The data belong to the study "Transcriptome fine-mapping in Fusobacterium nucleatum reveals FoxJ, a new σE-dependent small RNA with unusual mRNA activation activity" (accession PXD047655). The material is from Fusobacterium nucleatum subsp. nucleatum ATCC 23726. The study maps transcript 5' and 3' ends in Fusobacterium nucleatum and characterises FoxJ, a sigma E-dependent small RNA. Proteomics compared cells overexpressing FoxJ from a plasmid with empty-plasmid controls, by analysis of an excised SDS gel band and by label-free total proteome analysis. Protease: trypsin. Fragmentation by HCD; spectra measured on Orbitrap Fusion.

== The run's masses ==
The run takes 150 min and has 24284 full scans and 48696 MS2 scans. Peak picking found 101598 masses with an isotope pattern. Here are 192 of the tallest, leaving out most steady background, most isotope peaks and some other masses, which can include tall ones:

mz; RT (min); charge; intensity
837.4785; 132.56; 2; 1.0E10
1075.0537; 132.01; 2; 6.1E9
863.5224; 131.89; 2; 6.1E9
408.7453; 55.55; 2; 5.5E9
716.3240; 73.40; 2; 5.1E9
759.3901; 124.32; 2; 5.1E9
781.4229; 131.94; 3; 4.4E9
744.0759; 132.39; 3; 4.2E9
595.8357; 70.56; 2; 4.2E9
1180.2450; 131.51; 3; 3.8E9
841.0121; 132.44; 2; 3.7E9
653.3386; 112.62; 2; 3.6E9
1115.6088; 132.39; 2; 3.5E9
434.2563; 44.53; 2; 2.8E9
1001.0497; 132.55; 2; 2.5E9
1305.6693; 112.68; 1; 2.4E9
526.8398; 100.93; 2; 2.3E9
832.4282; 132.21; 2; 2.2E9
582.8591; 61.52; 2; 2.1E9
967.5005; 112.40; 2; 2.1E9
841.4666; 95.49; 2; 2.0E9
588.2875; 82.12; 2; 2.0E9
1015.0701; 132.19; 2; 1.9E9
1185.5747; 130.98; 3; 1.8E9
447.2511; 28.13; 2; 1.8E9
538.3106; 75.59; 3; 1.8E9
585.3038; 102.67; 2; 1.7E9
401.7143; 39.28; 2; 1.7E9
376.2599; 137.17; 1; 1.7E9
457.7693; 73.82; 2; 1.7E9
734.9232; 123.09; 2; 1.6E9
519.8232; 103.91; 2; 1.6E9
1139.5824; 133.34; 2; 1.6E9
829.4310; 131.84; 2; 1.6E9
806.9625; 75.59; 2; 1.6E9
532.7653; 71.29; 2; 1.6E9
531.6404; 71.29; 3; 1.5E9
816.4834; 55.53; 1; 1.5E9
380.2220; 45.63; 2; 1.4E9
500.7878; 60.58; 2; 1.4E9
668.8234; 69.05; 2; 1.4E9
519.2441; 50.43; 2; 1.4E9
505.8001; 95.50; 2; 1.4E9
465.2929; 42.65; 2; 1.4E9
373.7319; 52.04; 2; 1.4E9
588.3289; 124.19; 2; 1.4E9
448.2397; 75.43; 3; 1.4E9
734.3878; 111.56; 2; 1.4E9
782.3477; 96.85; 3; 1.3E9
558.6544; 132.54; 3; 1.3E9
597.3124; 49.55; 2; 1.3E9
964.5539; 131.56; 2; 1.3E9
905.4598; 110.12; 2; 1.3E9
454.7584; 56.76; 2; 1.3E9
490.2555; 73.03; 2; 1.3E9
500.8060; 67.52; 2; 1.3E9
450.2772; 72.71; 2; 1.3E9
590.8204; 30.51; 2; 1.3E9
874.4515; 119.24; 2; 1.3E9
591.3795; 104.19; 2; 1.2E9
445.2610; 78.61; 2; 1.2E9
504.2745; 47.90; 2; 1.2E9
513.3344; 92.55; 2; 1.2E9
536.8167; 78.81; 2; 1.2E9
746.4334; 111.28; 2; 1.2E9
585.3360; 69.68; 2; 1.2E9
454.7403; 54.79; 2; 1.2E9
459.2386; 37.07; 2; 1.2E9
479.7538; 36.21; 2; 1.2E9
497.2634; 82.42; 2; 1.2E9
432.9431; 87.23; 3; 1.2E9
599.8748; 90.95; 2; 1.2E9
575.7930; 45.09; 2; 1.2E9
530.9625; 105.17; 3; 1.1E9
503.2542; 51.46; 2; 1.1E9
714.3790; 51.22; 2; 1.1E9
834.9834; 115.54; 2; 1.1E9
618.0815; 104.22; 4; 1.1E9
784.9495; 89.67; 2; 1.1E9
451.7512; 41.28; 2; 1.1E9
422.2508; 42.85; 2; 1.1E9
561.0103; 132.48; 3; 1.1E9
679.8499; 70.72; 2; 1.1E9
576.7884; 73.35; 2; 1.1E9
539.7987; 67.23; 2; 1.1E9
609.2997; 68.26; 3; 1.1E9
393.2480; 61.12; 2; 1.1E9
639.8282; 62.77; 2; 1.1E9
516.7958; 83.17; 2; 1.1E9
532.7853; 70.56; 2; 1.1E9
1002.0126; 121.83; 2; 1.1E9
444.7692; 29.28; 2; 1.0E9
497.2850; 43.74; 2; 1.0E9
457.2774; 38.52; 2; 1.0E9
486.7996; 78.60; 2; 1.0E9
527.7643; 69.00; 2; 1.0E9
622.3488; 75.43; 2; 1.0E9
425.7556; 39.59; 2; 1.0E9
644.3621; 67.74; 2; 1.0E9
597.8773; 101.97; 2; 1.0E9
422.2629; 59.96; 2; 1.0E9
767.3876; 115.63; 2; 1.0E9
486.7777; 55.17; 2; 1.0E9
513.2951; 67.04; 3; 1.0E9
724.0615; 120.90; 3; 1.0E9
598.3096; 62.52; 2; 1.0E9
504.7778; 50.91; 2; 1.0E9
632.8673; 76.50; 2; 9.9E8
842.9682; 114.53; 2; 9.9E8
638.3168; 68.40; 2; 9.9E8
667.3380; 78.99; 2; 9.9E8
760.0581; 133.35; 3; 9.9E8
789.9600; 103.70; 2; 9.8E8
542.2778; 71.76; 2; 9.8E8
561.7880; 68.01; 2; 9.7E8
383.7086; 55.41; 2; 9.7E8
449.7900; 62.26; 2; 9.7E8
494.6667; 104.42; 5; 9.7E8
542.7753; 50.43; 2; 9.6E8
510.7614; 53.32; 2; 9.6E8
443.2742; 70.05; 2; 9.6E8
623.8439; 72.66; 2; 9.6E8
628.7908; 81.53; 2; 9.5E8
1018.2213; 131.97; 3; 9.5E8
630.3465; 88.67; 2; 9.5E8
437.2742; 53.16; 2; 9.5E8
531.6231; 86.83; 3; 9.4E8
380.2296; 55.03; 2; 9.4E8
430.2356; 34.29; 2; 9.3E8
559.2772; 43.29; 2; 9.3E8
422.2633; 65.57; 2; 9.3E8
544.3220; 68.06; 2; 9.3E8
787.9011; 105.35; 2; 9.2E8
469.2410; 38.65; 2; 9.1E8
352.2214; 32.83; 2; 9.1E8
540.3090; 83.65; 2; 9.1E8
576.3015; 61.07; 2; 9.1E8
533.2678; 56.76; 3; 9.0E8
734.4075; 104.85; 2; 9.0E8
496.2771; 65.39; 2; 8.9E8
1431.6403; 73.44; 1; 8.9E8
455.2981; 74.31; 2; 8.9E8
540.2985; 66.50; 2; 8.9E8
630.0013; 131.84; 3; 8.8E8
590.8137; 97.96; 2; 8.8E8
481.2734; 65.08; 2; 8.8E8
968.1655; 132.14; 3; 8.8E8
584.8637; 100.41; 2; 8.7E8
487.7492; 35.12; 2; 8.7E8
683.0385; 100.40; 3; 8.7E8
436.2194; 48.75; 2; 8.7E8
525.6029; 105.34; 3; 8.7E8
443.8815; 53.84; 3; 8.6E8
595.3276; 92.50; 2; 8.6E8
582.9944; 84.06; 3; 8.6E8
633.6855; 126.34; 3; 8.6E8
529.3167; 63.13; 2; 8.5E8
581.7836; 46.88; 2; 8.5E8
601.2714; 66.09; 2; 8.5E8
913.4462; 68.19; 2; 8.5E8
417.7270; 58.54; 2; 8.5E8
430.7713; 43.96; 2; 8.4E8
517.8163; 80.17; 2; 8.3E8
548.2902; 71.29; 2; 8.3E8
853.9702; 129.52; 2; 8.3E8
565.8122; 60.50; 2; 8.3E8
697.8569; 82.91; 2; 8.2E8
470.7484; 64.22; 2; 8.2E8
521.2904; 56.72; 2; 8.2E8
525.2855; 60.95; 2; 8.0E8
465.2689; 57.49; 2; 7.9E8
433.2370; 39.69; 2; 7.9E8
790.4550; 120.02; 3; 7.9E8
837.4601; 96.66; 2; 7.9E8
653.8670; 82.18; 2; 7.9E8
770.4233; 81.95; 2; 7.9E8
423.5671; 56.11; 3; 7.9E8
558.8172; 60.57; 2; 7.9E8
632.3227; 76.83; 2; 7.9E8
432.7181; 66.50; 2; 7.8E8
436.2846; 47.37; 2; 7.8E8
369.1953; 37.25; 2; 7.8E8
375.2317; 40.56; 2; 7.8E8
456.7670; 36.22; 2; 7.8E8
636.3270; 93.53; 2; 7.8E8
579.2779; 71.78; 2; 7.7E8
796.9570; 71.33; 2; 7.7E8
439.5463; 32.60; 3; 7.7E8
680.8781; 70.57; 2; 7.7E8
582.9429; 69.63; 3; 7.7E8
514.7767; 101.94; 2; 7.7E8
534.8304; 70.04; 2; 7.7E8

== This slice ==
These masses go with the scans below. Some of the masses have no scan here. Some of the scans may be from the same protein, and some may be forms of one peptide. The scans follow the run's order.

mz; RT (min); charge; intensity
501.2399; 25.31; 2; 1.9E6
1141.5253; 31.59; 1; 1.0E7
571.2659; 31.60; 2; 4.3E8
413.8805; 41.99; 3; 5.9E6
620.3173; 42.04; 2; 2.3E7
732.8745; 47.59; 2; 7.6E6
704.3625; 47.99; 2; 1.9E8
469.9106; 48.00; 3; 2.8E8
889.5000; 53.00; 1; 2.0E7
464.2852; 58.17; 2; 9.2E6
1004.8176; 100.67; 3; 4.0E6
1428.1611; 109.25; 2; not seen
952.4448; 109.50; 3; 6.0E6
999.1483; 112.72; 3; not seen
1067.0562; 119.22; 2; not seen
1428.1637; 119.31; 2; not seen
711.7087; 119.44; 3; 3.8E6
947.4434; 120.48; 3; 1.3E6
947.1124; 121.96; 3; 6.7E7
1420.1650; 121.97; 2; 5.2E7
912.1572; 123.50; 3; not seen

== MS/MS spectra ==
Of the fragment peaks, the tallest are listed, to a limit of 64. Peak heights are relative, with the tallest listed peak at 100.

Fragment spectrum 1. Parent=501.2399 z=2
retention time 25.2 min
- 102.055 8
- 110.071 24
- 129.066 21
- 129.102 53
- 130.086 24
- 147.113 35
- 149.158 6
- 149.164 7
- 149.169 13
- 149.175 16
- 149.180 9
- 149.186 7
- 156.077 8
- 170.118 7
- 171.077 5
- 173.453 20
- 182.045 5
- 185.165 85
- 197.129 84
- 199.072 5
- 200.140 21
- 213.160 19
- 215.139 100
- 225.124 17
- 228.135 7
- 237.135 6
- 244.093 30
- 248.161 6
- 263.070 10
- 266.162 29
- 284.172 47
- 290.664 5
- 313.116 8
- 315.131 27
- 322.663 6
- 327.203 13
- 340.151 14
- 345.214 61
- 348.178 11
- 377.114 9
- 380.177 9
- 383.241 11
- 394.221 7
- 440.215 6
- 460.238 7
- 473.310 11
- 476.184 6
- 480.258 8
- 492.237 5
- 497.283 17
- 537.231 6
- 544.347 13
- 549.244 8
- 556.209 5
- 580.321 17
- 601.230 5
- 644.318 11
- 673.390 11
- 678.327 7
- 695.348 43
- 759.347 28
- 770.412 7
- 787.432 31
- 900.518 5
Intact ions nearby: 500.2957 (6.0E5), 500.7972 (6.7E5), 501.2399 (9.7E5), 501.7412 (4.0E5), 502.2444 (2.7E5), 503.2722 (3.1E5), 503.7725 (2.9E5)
Identified fragments: y1 at 147.113, y2 at 284.172, y3 at 383.241, y4 at 497.283, y5 at 644.318, y5^2 at 322.663, y6 at 759.347, y6^2 at 380.177, y1-18 at 129.102, y1-17 at 130.086, y2-18 at 266.162, y4-17 at 480.258, y5-64 at 580.321, y5-64^2 at 290.664, y6-64 at 695.348, y6-64^2 at 348.178, b2-18 at 225.124, b3-18 at 340.151, b5-18 at 601.230, a1 at 102.055, a2 at 215.139, prec-18^2 at 492.237, int. DM[Oxidation]N at 377.114, int. DM[Oxidation]NV at 476.184, H immonium at 110.071
Peptide: EIDM[Oxidation]NVHK
Confidence: almost certain
Other candidates: none found
From: glutamate formimidoyltransferase (ftcD, D5RBK0)
Likely co-fragmented peptide: VLNEAKPTK [z=2] - b2 at 213.160, y2 at 248.161, b3 at 327.203, y3 at 345.214, y4 at 473.310, y5 at 544.347, y6 at 673.390, y7 at 787.432, y8 at 900.518

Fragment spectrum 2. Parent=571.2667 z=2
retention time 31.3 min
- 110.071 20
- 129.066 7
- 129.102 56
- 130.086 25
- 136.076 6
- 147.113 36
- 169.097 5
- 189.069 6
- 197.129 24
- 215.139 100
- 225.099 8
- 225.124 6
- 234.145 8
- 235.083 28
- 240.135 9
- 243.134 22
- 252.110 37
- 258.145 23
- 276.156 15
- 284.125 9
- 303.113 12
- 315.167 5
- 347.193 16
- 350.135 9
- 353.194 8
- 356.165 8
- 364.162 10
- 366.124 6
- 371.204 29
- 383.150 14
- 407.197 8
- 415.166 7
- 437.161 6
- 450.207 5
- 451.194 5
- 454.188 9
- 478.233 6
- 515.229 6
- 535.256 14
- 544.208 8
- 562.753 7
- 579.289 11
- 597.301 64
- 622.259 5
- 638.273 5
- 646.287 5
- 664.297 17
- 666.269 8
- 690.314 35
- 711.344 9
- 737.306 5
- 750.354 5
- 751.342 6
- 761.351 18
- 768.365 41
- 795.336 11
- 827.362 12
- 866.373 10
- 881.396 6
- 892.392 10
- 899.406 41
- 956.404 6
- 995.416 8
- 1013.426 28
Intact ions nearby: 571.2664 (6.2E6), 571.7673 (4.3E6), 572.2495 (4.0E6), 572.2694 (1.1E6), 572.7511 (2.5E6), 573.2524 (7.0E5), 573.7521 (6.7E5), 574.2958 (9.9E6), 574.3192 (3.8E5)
Identified fragments: y1 at 147.113, y2 at 276.156, y3 at 347.193, y5 at 535.256, y7 at 827.362, y8 at 956.404, y9 at 1013.426, b3 at 315.167, b4 at 478.233, b6 at 664.297, b7 at 795.336, b8 at 866.373, b9 at 995.416, y1-18 at 129.102, y1-17 at 130.086, y2-18 at 258.145, b2-17 at 169.097, b6-18 at 646.287, prec-17^2 at 562.753, int. GEY at 350.135, Y immonium at 136.076
Peptide: KGEYEGMAEK
Confidence: almost certain
Other candidates: none found
From: glutamate formimidoyltransferase (ftcD, D5RBK0)
Likely co-fragmented peptide: NHMAPGEMEK [z=2] - b2 at 252.110, b3 at 383.150, y3 at 407.197, b4 at 454.188, y6 at 690.314, b7 at 737.306, y7 at 761.351, y8 at 892.392

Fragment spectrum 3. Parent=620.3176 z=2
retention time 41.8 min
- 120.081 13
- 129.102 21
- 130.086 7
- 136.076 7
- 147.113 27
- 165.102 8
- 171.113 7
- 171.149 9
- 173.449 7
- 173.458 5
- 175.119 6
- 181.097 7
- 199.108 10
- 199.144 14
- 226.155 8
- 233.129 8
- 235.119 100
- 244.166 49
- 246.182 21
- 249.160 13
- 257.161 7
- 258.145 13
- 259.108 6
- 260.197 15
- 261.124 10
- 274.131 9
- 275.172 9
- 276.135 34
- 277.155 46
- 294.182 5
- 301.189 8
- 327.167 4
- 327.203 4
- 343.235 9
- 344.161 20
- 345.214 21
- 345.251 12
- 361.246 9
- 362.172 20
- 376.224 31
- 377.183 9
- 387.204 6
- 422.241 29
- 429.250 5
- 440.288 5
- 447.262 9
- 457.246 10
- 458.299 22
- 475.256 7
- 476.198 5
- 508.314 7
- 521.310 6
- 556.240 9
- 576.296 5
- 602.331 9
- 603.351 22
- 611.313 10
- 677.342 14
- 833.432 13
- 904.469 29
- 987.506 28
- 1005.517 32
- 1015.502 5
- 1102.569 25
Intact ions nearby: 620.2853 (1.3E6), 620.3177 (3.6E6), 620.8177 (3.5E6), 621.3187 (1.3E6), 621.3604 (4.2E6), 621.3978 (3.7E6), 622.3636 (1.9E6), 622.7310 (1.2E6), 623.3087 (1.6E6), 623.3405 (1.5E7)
Identified fragments: y1 at 175.119, y5 at 576.296, y6 at 677.342, y8 at 833.432, y9 at 904.469, y10 at 1005.517, y11 at 1102.569, b2 at 235.119, y10-18 at 987.506, prec-18^2 at 611.313, int. GVT at 258.145, int. PTAG at 327.167
Peptide: HPTAGVTAIGC[Carbamidomethyl]R
Confidence: almost certain
Other candidates: none found
From: glutamate formimidoyltransferase (ftcD, D5RBK0)

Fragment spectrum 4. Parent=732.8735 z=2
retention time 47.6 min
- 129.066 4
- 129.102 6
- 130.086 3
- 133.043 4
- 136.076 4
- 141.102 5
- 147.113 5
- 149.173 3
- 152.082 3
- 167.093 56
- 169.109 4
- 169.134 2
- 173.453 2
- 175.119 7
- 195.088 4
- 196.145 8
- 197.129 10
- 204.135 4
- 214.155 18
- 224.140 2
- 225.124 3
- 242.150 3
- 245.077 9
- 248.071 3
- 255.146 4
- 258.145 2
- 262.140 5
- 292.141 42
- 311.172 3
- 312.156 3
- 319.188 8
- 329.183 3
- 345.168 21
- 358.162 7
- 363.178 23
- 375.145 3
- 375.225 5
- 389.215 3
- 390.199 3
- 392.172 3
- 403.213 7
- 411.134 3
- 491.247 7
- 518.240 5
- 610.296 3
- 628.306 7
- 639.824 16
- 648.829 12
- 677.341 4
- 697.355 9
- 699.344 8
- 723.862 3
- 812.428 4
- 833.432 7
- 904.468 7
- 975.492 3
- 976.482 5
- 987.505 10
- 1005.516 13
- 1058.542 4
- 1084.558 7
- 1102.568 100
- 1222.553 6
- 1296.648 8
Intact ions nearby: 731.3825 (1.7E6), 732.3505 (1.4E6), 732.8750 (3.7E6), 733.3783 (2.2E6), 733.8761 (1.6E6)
Against scan 3, this peptide measures about 225.11 Da heavier. Recurring here: scan 3's y1, y6, y8, y9, y10 and y11.
Identified fragments: y1 at 175.119, y3 at 392.172, y6 at 677.341, y8 at 833.432, y9 at 904.468, y10 at 1005.516, y11 at 1102.568, y12 at 1296.648, y12^2 at 648.829, y13^2 at 697.355, b3 at 363.178, y3-17 at 375.145, y10-18 at 987.505, y11-18 at 1084.558, y12-18^2 at 639.824, a2 at 141.102, prec-18^2 at 723.862, int. AG at 129.066, int. AIG at 242.150, int. GVT at 258.145, int. PH[Carbamidomethyl] at 292.141, int. TAGV at 329.183, C(cam) immonium at 133.043
Peptide: APH[Carbamidomethyl]PTAGVTAIGC[Carbamidomethyl]R
Confidence: highly likely
Other candidates: none found
From: glutamate formimidoyltransferase (ftcD, D5RBK0)

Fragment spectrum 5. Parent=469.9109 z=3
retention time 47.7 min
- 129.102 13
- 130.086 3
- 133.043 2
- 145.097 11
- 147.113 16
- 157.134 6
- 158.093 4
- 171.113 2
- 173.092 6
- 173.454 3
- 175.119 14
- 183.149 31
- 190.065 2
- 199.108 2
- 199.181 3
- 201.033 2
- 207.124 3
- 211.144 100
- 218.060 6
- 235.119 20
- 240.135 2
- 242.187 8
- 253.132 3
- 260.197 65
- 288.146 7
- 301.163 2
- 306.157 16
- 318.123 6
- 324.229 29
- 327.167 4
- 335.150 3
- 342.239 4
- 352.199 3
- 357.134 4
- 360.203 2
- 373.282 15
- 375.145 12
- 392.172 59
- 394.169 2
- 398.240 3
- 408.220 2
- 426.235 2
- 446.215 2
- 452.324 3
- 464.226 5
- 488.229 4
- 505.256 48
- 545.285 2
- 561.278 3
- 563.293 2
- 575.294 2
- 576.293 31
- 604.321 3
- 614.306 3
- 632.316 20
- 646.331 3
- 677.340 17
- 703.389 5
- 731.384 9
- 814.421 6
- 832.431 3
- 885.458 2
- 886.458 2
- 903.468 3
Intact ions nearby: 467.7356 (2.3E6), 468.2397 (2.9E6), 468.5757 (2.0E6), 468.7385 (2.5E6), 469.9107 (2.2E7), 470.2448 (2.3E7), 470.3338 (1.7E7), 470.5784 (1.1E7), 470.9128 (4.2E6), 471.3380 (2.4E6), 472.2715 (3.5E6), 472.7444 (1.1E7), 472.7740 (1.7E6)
Against scan 4, the neutral mass is about 57.02 Da lighter. Shared peaks include scan 4's y1, y3 and y6. Moved by the same mass: that scan's b3 to 306.157.
Identified fragments: y1 at 175.119, y2 at 335.150, y3 at 392.172, y4 at 505.256, y4^2 at 253.132, y5 at 576.293, y6 at 677.340, b3 at 306.157, b6 at 575.294, b7 at 632.316, b8 at 731.384, b9 at 832.431, b10 at 903.468, y1-17 at 158.093, y2-17 at 318.123, y3-17 at 375.145, y4-17 at 488.229, y9-18 at 886.458, b7-18 at 614.306, b9-18 at 814.421, b10-18 at 885.458, a7 at 604.321, a8 at 703.389, int. TA-28 at 145.097, int. IG at 171.113, int. TA at 173.092, int. GC[Carbamidomethyl]-28 at 190.065, int. PT at 199.108, int. PH-28 at 207.124, int. GC[Carbamidomethyl] at 218.060, int. PH at 235.119, int. PTAG at 327.167, int. PTAGV at 426.235, int. PHPTAG at 561.278, C(cam) immonium at 133.043
Peptide: APHPTAGVTAIGC[Carbamidomethyl]R
Confidence: almost certain
Other candidates: none found
From: glutamate formimidoyltransferase (ftcD, D5RBK0)

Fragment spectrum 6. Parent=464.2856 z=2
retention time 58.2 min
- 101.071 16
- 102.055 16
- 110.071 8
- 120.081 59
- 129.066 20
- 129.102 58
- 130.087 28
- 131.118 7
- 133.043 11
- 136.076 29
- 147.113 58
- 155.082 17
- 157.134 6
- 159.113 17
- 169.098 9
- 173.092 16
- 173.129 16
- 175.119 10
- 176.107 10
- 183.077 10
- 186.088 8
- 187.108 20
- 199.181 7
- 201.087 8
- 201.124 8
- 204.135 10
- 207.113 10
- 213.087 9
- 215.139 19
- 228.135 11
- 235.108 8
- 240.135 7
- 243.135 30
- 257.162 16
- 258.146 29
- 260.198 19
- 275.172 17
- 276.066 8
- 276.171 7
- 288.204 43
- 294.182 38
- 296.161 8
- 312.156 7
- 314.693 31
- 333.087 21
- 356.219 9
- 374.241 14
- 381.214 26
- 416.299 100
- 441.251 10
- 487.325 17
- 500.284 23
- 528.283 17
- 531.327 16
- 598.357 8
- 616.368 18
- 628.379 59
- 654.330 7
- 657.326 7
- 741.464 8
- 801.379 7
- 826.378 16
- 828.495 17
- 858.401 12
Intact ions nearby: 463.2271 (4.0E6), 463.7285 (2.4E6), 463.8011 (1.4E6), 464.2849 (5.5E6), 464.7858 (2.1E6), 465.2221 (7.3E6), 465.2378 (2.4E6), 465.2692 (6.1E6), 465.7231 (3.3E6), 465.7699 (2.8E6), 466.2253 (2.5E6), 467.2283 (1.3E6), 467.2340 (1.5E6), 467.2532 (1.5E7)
Identified fragments: y1 at 147.113, y3 at 416.299, y4 at 531.327, y5 at 628.379, y5^2 at 314.693, y6 at 741.464, y7 at 828.495, b2 at 187.108, y1-18 at 129.102, y1-17 at 130.087, y4-18^2 at 257.162, b2-18 at 169.098, a2 at 159.113
Peptide: VSLPDIRK
Confidence: almost certain
Other candidates: none found
From: glutamate formimidoyltransferase (ftcD, D5RBK0)
Likely co-fragmented peptide: AGGSESFFK [z=2] - b2 at 129.066, b3 at 186.088, y2 at 294.182, y3 at 441.251, y4 at 528.283, y5 at 657.326, y7 at 801.379, y8 at 858.401

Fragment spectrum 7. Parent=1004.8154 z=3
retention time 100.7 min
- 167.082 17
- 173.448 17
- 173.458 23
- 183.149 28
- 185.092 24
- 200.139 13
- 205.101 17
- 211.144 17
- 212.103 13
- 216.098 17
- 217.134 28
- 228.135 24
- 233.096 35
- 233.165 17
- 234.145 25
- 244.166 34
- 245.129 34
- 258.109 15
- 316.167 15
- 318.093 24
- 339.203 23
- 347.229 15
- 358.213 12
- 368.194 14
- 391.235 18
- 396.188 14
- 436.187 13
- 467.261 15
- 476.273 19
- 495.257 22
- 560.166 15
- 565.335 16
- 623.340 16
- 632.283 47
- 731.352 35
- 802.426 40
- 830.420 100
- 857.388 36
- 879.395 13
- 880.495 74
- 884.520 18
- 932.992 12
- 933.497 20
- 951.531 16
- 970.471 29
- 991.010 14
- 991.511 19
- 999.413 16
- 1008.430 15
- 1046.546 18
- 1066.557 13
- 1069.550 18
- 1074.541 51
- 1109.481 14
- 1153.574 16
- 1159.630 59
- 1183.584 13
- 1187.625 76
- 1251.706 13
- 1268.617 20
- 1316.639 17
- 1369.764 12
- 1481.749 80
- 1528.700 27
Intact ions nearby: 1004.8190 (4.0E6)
Identified fragments: y2 at 234.145, y3 at 347.229, y4 at 476.273, y7 at 879.395, y8 at 1008.430, y9 at 1109.481, b6 at 632.283, b7 at 731.352, b8 at 830.420, b10 at 1074.541, b11 at 1187.625, a8 at 802.426, a10 at 1046.546, a11 at 1159.630, int. PIQ at 339.203, int. PFL at 358.213
Peptide: RMGATDVVPFLPIQEM[Oxidation]TTEEC[Carbamidomethyl]NEISK selected as M+1
Confidence: highly likely
Other candidates: none found
From: glutamate formimidoyltransferase (ftcD, D5RBK0)

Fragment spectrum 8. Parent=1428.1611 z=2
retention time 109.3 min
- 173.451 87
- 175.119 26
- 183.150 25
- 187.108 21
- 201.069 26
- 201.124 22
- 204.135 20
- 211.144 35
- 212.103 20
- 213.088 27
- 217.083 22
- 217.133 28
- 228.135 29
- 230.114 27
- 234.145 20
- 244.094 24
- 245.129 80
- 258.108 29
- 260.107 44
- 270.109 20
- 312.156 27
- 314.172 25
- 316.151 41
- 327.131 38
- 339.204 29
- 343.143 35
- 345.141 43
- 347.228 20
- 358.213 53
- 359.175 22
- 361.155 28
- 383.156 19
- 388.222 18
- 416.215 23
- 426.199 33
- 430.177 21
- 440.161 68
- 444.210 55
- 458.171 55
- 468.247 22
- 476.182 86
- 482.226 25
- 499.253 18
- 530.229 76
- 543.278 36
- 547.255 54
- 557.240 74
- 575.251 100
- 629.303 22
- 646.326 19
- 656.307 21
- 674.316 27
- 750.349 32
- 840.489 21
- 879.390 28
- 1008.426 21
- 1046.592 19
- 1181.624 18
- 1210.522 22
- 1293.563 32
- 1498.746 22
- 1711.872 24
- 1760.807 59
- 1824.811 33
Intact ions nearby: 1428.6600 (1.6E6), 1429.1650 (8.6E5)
Identified fragments: y2 at 234.145, y3 at 347.228, y6 at 750.349, y7 at 879.390, y8 at 1008.426, y10 at 1210.522, y15 at 1824.811, b3 at 260.107, b4 at 361.155, b5 at 476.182, b6 at 575.251, b7 at 674.316, b14 at 1498.746, y11-64 at 1293.563, y15-64 at 1760.807, b4-18 at 343.143, b5-18 at 458.171, b6-18 at 557.240, b7-18 at 656.307, a6 at 547.255, a7 at 646.326, int. GAT-18 at 212.103, int. GAT at 230.114, int. DVV at 314.172, int. TDV at 316.151, int. PIQ at 339.204, int. GATD at 345.141, int. PFL at 358.213, int. NEIS at 444.210, int. PIQE at 468.247
Peptide: MGATDVVPFLPIQEM[Oxidation]TTEEC[Carbamidomethyl]NEISK
Confidence: almost certain
Other candidates: none found
From: glutamate formimidoyltransferase (ftcD, D5RBK0)

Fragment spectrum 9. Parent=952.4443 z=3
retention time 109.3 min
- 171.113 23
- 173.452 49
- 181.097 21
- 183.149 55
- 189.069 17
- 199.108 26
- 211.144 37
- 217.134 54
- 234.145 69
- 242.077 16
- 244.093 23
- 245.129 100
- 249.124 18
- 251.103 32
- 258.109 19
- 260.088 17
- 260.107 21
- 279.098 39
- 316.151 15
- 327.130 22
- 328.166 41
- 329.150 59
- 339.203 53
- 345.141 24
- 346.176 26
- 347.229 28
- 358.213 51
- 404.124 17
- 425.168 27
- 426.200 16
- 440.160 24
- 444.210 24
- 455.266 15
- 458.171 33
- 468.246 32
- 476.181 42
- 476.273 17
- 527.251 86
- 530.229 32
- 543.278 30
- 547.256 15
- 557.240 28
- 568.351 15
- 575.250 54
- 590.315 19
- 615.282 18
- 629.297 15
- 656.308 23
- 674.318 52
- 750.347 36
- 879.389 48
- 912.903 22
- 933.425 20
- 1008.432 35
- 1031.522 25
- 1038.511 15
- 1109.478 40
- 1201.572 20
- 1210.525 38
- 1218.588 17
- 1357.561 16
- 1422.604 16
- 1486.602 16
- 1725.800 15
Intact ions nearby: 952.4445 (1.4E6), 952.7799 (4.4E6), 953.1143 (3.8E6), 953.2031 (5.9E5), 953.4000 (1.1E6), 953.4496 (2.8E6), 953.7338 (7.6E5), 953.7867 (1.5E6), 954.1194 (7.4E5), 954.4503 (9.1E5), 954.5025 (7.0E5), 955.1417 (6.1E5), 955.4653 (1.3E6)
The same neutral mass as scan 8, in a different charge state and at about the same time. Shared peaks include that scan's b6, b7, y2, y3, y6, y7, y8 and y10.
Identified fragments: y2 at 234.145, y3 at 347.229, y4 at 476.273, y5 at 590.315, y6 at 750.347, y7 at 879.389, y8 at 1008.432, y9 at 1109.478, y10 at 1210.525, y11 at 1357.561, y12 at 1486.602, y15^2 at 912.903, b2 at 189.069, b3 at 260.107, b5 at 476.181, b6 at 575.250, b7 at 674.318, b10 at 1031.522, y12-64 at 1422.604, b5-18 at 458.171, b6-18 at 557.240, b7-18 at 656.308, a6 at 547.256, int. TDV at 316.151, int. PIQ at 339.203, int. GATD at 345.141, int. PFL at 358.213, int. EC[Carbamidomethyl]N at 404.124, int. NEIS at 444.210, int. PFLP at 455.266, int. PIQE at 468.246, int. PFLPI at 568.351, int. PIQEM[Oxidation] at 615.282
Peptide: MGATDVVPFLPIQEM[Oxidation]TTEEC[Carbamidomethyl]NEISK
Confidence: almost certain
Other candidates: none found
From: glutamate formimidoyltransferase (ftcD, D5RBK0)

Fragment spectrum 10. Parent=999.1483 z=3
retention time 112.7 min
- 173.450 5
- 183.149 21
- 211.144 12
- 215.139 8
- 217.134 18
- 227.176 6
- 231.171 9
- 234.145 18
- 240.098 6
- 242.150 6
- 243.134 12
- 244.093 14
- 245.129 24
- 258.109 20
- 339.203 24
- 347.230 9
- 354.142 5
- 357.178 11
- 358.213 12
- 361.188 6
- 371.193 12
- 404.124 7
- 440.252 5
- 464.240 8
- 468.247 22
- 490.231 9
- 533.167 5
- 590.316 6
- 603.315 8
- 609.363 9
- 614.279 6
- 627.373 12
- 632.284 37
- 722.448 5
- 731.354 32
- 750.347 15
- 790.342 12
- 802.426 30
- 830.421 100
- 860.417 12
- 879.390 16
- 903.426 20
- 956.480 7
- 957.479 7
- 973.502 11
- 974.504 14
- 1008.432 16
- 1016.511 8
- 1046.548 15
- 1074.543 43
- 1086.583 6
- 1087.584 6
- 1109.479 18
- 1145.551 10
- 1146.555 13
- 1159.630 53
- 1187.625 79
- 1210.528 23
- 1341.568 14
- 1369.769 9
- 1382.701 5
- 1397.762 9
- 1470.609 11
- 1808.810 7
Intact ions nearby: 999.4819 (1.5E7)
Compared with scan 9, this peptide measures about 140.11 Da heavier. Recurring here: scan 9's y2, y3, y5, y6, y7, y8, y9 and y10.
Identified fragments: y2 at 234.145, y3 at 347.230, y5 at 590.316, y6 at 750.347, y7 at 879.390, y8 at 1008.432, y9 at 1109.479, y10 at 1210.528, y11 at 1341.568, y12 at 1470.609, y15 at 1808.810, b6 at 632.284, b7 at 731.354, b8 at 830.421, b9^2 at 464.240, b10 at 1074.543, b11 at 1187.625, b13 at 1397.762, b6-18 at 614.279, b7-18^2 at 357.178, a8 at 802.426, a10 at 1046.548, a11 at 1159.630, a13 at 1369.769, int. LP-28 at 183.149, int. LP at 211.144, int. EI-28 at 215.139, int. PF-28 at 217.134, int. QE-18 at 240.098, int. IQ at 242.150, int. EI at 243.134, int. NE at 244.093, int. PF at 245.129, int. QE at 258.109, int. PIQ at 339.203, int. PFL at 358.213, int. IQE at 371.193, int. EC[Carbamidomethyl]N at 404.124, int. PIQE at 468.247, int. EEC[Carbamidomethyl]N at 533.167
Peptide: RMGATDVVPFLPIQEMTTEEC[Carbamidomethyl]NEISK
Confidence: almost certain
Other candidates: none found
From: glutamate formimidoyltransferase (ftcD, D5RBK0)

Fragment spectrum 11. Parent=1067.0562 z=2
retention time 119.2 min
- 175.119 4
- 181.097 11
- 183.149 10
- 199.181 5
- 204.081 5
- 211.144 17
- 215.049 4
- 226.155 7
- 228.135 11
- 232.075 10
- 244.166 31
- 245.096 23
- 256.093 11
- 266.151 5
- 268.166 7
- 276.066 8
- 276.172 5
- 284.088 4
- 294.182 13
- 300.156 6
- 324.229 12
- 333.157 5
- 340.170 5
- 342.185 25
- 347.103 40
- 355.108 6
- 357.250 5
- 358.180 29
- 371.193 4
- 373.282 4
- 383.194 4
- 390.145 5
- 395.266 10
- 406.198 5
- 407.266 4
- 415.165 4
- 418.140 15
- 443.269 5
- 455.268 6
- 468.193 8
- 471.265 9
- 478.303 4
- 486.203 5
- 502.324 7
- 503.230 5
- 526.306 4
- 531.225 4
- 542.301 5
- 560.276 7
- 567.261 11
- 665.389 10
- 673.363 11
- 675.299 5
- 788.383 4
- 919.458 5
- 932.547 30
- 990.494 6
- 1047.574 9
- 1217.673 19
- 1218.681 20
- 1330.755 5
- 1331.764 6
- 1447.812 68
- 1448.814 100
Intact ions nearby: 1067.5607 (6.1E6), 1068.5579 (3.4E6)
Identified fragments: y2 at 244.166, y3 at 357.250, y8 at 919.458, y9 at 990.494, b2 at 245.096, b3 at 358.180, b4 at 471.265, b5 at 542.301, y2-18 at 226.155, b2-64 at 181.097, b3-64 at 294.182, b3-18 at 340.170, b4-64 at 407.266, b5-64 at 478.303, a4 at 443.269
Peptide: M[Oxidation]PLIAFNINLATTNMDIPK
Confidence: highly likely
Other candidates: none found
From: glutamate formimidoyltransferase (ftcD, D5RBK0)

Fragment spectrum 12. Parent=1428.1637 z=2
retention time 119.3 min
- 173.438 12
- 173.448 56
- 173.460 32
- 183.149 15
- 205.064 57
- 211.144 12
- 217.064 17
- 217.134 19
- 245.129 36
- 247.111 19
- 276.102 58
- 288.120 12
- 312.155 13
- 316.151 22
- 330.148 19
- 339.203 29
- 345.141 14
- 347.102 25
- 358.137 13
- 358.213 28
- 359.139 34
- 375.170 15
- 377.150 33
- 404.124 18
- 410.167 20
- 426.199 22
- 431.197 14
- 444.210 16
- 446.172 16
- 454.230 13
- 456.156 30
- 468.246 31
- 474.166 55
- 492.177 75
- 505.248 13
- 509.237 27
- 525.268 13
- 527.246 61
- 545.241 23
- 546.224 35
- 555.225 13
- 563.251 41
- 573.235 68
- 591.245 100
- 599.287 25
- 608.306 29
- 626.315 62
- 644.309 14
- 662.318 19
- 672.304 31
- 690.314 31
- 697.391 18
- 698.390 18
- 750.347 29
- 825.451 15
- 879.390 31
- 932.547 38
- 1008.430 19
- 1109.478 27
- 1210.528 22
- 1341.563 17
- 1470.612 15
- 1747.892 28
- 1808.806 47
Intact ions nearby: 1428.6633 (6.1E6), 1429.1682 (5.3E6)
Same neutral mass as scan 9, at another charge, but 10 min later. A modification may sit on another residue here, which would move the fragments between the two sites. The peaks in common include scan 9's y6, y7, y8, y9 and y10.
Identified fragments: y6 at 750.347, y7 at 879.390, y8 at 1008.430, y9 at 1109.478, y10 at 1210.528, y11 at 1341.563, y12 at 1470.612, y15 at 1808.806, b2 at 205.064, b3 at 276.102, b4 at 377.150, b5 at 492.177, b6 at 591.245, b7 at 690.314, b4-18 at 359.139, b5-18 at 474.166, b6-64 at 527.246, b6-18 at 573.235, b7-64 at 626.315, b7-18 at 672.304, a6 at 563.251, a7 at 662.318, int. LP-28 at 183.149, int. LP at 211.144, int. PF-28 at 217.134, int. PF at 245.129, int. ATD at 288.120, int. TDV at 316.151, int. PIQ at 339.203, int. GATD at 345.141, int. PFL at 358.213, int. EC[Carbamidomethyl]N at 404.124, int. NEIS at 444.210, int. PIQE at 468.246, int. PIQEM at 599.287
Peptide: M[Oxidation]GATDVVPFLPIQEMTTEEC[Carbamidomethyl]NEISK
Confidence: almost certain
Other candidates: none found
From: glutamate formimidoyltransferase (ftcD, D5RBK0)

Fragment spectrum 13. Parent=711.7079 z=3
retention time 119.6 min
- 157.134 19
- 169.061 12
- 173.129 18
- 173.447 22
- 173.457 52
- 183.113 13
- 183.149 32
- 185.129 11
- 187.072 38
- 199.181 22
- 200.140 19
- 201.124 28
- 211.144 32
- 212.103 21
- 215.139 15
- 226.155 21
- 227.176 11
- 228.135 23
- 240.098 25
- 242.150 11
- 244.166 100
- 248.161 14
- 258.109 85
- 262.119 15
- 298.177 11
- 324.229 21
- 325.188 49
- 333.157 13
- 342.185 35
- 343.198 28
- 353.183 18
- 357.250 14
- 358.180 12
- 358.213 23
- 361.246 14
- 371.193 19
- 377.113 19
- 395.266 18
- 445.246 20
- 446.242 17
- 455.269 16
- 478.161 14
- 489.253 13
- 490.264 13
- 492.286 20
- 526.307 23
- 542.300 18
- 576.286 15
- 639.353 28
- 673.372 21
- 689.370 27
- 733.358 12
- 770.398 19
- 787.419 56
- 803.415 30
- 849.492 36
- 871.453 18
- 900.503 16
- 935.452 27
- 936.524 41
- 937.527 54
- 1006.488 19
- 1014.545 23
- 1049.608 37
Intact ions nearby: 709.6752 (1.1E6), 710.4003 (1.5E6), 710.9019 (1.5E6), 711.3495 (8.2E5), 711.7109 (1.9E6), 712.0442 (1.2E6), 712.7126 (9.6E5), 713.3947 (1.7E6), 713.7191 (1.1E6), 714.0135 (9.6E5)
Identified fragments: y2 at 244.166, y3 at 357.250, y6 at 733.358, y8 at 935.452, y9 at 1006.488, b3 at 342.185, b4 at 455.269, b5 at 526.307, b6 at 673.372, b7 at 787.419, b8 at 900.503, b9 at 1014.545, y2-18 at 226.155, y6-18^2 at 358.180, y8-64 at 871.453, b7-17 at 770.398, int. PLI at 324.229, int. AFN at 333.157, int. NM[Oxidation]D at 377.113, int. PLIA at 395.266, int. IAFN at 446.242, int. TNM[Oxidation]D at 478.161
Peptide: MPLIAFNINLATTNM[Oxidation]DIPK
Confidence: almost certain
Other candidates: none found
From: glutamate formimidoyltransferase (ftcD, D5RBK0)
Likely co-fragmented peptide: EGAIISPIFMLTK [z=2] - b2 at 187.072, y2 at 248.161, b3 at 258.109, y3 at 361.246, b4 at 371.193, y4 at 492.286, y5 at 639.353, y7 at 849.492, y8 at 936.524, y9 at 1049.608

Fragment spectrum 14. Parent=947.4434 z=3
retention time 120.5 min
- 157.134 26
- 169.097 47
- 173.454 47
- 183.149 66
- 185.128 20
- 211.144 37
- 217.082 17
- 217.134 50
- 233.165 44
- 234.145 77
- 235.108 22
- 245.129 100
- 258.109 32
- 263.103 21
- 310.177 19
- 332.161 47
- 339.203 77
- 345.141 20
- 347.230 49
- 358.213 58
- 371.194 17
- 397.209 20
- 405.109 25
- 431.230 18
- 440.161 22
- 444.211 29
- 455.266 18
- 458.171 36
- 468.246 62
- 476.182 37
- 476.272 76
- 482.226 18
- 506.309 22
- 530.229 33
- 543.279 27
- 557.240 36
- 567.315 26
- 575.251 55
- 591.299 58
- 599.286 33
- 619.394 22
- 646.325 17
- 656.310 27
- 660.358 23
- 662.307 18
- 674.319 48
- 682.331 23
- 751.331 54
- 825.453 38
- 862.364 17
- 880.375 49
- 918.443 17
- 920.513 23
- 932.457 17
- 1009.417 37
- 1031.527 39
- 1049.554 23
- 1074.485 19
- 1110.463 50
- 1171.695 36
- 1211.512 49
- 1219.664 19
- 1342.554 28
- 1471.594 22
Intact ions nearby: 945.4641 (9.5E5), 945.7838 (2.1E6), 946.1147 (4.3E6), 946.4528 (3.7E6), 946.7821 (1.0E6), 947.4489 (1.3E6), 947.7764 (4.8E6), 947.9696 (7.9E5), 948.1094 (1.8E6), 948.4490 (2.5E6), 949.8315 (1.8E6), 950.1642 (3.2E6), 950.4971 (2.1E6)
Compared with scan 8, the neutral mass is about 15.00 Da lighter. Recurring here: that scan's b5, b6, b7, y2 and y3.
Identified fragments: y2 at 234.145, y3 at 347.230, y4 at 476.272, y5 at 591.299, y6 at 751.331, y7 at 880.375, y8 at 1009.417, y9 at 1110.463, y10 at 1211.512, y11 at 1342.554, y12 at 1471.594, b5 at 476.182, b6 at 575.251, b7 at 674.319, b9 at 918.443, b10 at 1031.527, y7-18 at 862.364, b5-18 at 458.171, b6-18 at 557.240, b7-18 at 656.310, a7 at 646.325, int. PIQ at 339.203, int. GATD at 345.141, int. PFL at 358.213, int. IQE at 371.194, int. EC[Carbamidomethyl]N[Deamidated] at 405.109, int. PFLP at 455.266, int. PIQE at 468.246, int. PIQEM at 599.286
Peptide: MGATDVVPFLPIQEMTTEEC[Carbamidomethyl]N[Deamidated]EISK
Confidence: almost certain
Other candidates: none found
From: glutamate formimidoyltransferase (ftcD, D5RBK0)

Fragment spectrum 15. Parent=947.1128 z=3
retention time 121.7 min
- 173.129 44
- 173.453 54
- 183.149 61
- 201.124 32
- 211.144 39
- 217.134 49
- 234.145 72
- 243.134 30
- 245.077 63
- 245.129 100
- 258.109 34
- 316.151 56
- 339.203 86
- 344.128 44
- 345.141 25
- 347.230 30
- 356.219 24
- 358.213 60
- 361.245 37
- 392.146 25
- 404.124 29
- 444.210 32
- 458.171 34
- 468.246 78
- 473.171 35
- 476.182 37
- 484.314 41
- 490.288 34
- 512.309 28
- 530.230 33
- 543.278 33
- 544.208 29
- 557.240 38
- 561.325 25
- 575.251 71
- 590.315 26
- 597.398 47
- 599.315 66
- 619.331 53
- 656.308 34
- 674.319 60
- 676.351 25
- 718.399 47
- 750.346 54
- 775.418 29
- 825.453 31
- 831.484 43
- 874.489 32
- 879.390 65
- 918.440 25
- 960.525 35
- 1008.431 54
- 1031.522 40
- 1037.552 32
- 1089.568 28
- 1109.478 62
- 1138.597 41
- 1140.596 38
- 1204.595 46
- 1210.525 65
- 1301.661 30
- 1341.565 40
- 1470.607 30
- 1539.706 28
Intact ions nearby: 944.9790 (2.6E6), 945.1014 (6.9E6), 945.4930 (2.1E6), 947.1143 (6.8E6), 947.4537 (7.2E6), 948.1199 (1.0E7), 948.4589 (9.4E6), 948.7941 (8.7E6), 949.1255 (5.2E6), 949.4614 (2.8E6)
Compared with scan 14, this peptide measures about 0.99 Da lighter. Recurring here: that scan's b5, b6, b7, b9, b10, y2 and y3. Shifted by that mass: that scan's y5 to 590.315, y6 to 750.346, y7 to 879.390, y8 to 1008.431, y9 to 1109.478.
Identified fragments: y2 at 234.145, y3 at 347.230, y5 at 590.315, y6 at 750.346, y7 at 879.390, y8 at 1008.431, y9 at 1109.478, y10 at 1210.525, y11 at 1341.565, y12 at 1470.607, b5 at 476.182, b6 at 575.251, b7 at 674.319, b9 at 918.440, b10 at 1031.522, b5-18 at 458.171, b6-18 at 557.240, b7-18 at 656.308, int. TDV at 316.151, int. PIQ at 339.203, int. GATD at 345.141, int. PFL at 358.213, int. EC[Carbamidomethyl]N at 404.124, int. NEIS at 444.210, int. PIQE at 468.246
Peptide: MGATDVVPFLPIQEMTTEEC[Carbamidomethyl]NEISK
Confidence: almost certain
Other candidates: none found
From: glutamate formimidoyltransferase (ftcD, D5RBK0)

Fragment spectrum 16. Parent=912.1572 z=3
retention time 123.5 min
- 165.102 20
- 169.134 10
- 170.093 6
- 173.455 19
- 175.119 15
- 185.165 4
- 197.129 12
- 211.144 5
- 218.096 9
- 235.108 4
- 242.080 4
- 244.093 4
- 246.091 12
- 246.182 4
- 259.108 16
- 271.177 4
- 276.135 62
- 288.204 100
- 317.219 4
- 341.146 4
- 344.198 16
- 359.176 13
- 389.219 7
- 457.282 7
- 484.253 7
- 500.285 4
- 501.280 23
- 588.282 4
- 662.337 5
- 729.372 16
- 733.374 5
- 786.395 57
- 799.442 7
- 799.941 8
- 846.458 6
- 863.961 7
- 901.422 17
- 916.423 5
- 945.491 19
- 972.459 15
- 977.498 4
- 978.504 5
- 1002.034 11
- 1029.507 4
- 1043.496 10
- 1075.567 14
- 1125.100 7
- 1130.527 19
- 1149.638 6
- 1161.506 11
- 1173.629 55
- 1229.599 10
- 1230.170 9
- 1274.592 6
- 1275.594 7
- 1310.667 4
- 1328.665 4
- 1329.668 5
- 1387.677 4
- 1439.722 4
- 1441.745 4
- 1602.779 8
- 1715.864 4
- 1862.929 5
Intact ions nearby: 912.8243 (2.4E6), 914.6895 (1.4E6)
Identified fragments: y1 at 175.119, y2 at 288.204, y4 at 500.285, y15^2 at 799.442, y16^2 at 863.961, y17^2 at 945.491, y18^2 at 1002.034, y19^2 at 1075.567, y20^2 at 1125.100, y21^2 at 1173.629, y22^2 at 1230.170, b2 at 276.135, b3 at 389.219, y2-17 at 271.177, y10-17 at 1149.638, b2-17 at 259.108, int. PV-28 at 169.134, int. PV at 197.129, int. LP at 211.144, int. PVF at 344.198, int. LPVF at 457.282, y15^2 isotope at 799.941
Peptide: FQLPVFLYESTATAPNRVSLPDIR
Confidence: highly likely
Other candidates: none found
From: glutamate formimidoyltransferase (ftcD, D5RBK0)

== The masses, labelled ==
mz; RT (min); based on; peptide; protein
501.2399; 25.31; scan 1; EIDM[Oxidation]NVHK; ftcD
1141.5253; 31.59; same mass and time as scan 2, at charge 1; KGEYEGMAEK; ftcD
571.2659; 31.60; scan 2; KGEYEGMAEK; ftcD
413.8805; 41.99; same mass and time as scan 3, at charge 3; HPTAGVTAIGC[Carbamidomethyl]R; ftcD
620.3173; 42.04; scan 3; HPTAGVTAIGC[Carbamidomethyl]R; ftcD
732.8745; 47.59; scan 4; APH[Carbamidomethyl]PTAGVTAIGC[Carbamidomethyl]R; ftcD
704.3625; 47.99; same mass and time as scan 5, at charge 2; APHPTAGVTAIGC[Carbamidomethyl]R; ftcD
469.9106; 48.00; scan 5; APHPTAGVTAIGC[Carbamidomethyl]R; ftcD
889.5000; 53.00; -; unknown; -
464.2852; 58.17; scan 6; VSLPDIRK; ftcD
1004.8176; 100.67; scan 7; RMGATDVVPFLPIQEM[Oxidation]TTEEC[Carbamidomethyl]NEISK selected as M+1; ftcD
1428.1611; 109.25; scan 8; MGATDVVPFLPIQEM[Oxidation]TTEEC[Carbamidomethyl]NEISK; ftcD
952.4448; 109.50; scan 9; MGATDVVPFLPIQEM[Oxidation]TTEEC[Carbamidomethyl]NEISK; ftcD
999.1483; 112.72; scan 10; RMGATDVVPFLPIQEMTTEEC[Carbamidomethyl]NEISK; ftcD
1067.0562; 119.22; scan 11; M[Oxidation]PLIAFNINLATTNMDIPK; ftcD
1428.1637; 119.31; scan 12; M[Oxidation]GATDVVPFLPIQEMTTEEC[Carbamidomethyl]NEISK; ftcD
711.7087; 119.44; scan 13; MPLIAFNINLATTNM[Oxidation]DIPK; ftcD
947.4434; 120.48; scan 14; MGATDVVPFLPIQEMTTEEC[Carbamidomethyl]N[Deamidated]EISK; ftcD
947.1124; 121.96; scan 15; MGATDVVPFLPIQEMTTEEC[Carbamidomethyl]NEISK; ftcD
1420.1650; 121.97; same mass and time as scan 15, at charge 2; MGATDVVPFLPIQEMTTEEC[Carbamidomethyl]NEISK; ftcD
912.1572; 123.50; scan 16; FQLPVFLYESTATAPNRVSLPDIR; ftcD

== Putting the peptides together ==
- Scans 1, 2, 3, 4, 5, 6, 7, 8, 9, 10, 11, 12, 13, 14, 15 and 16: 9 peptides of glutamate formimidoyltransferase (ftcD, D5RBK0). These scans cover residues 72-79, 84-109, 119-152 and 166-198 of its 321 residues.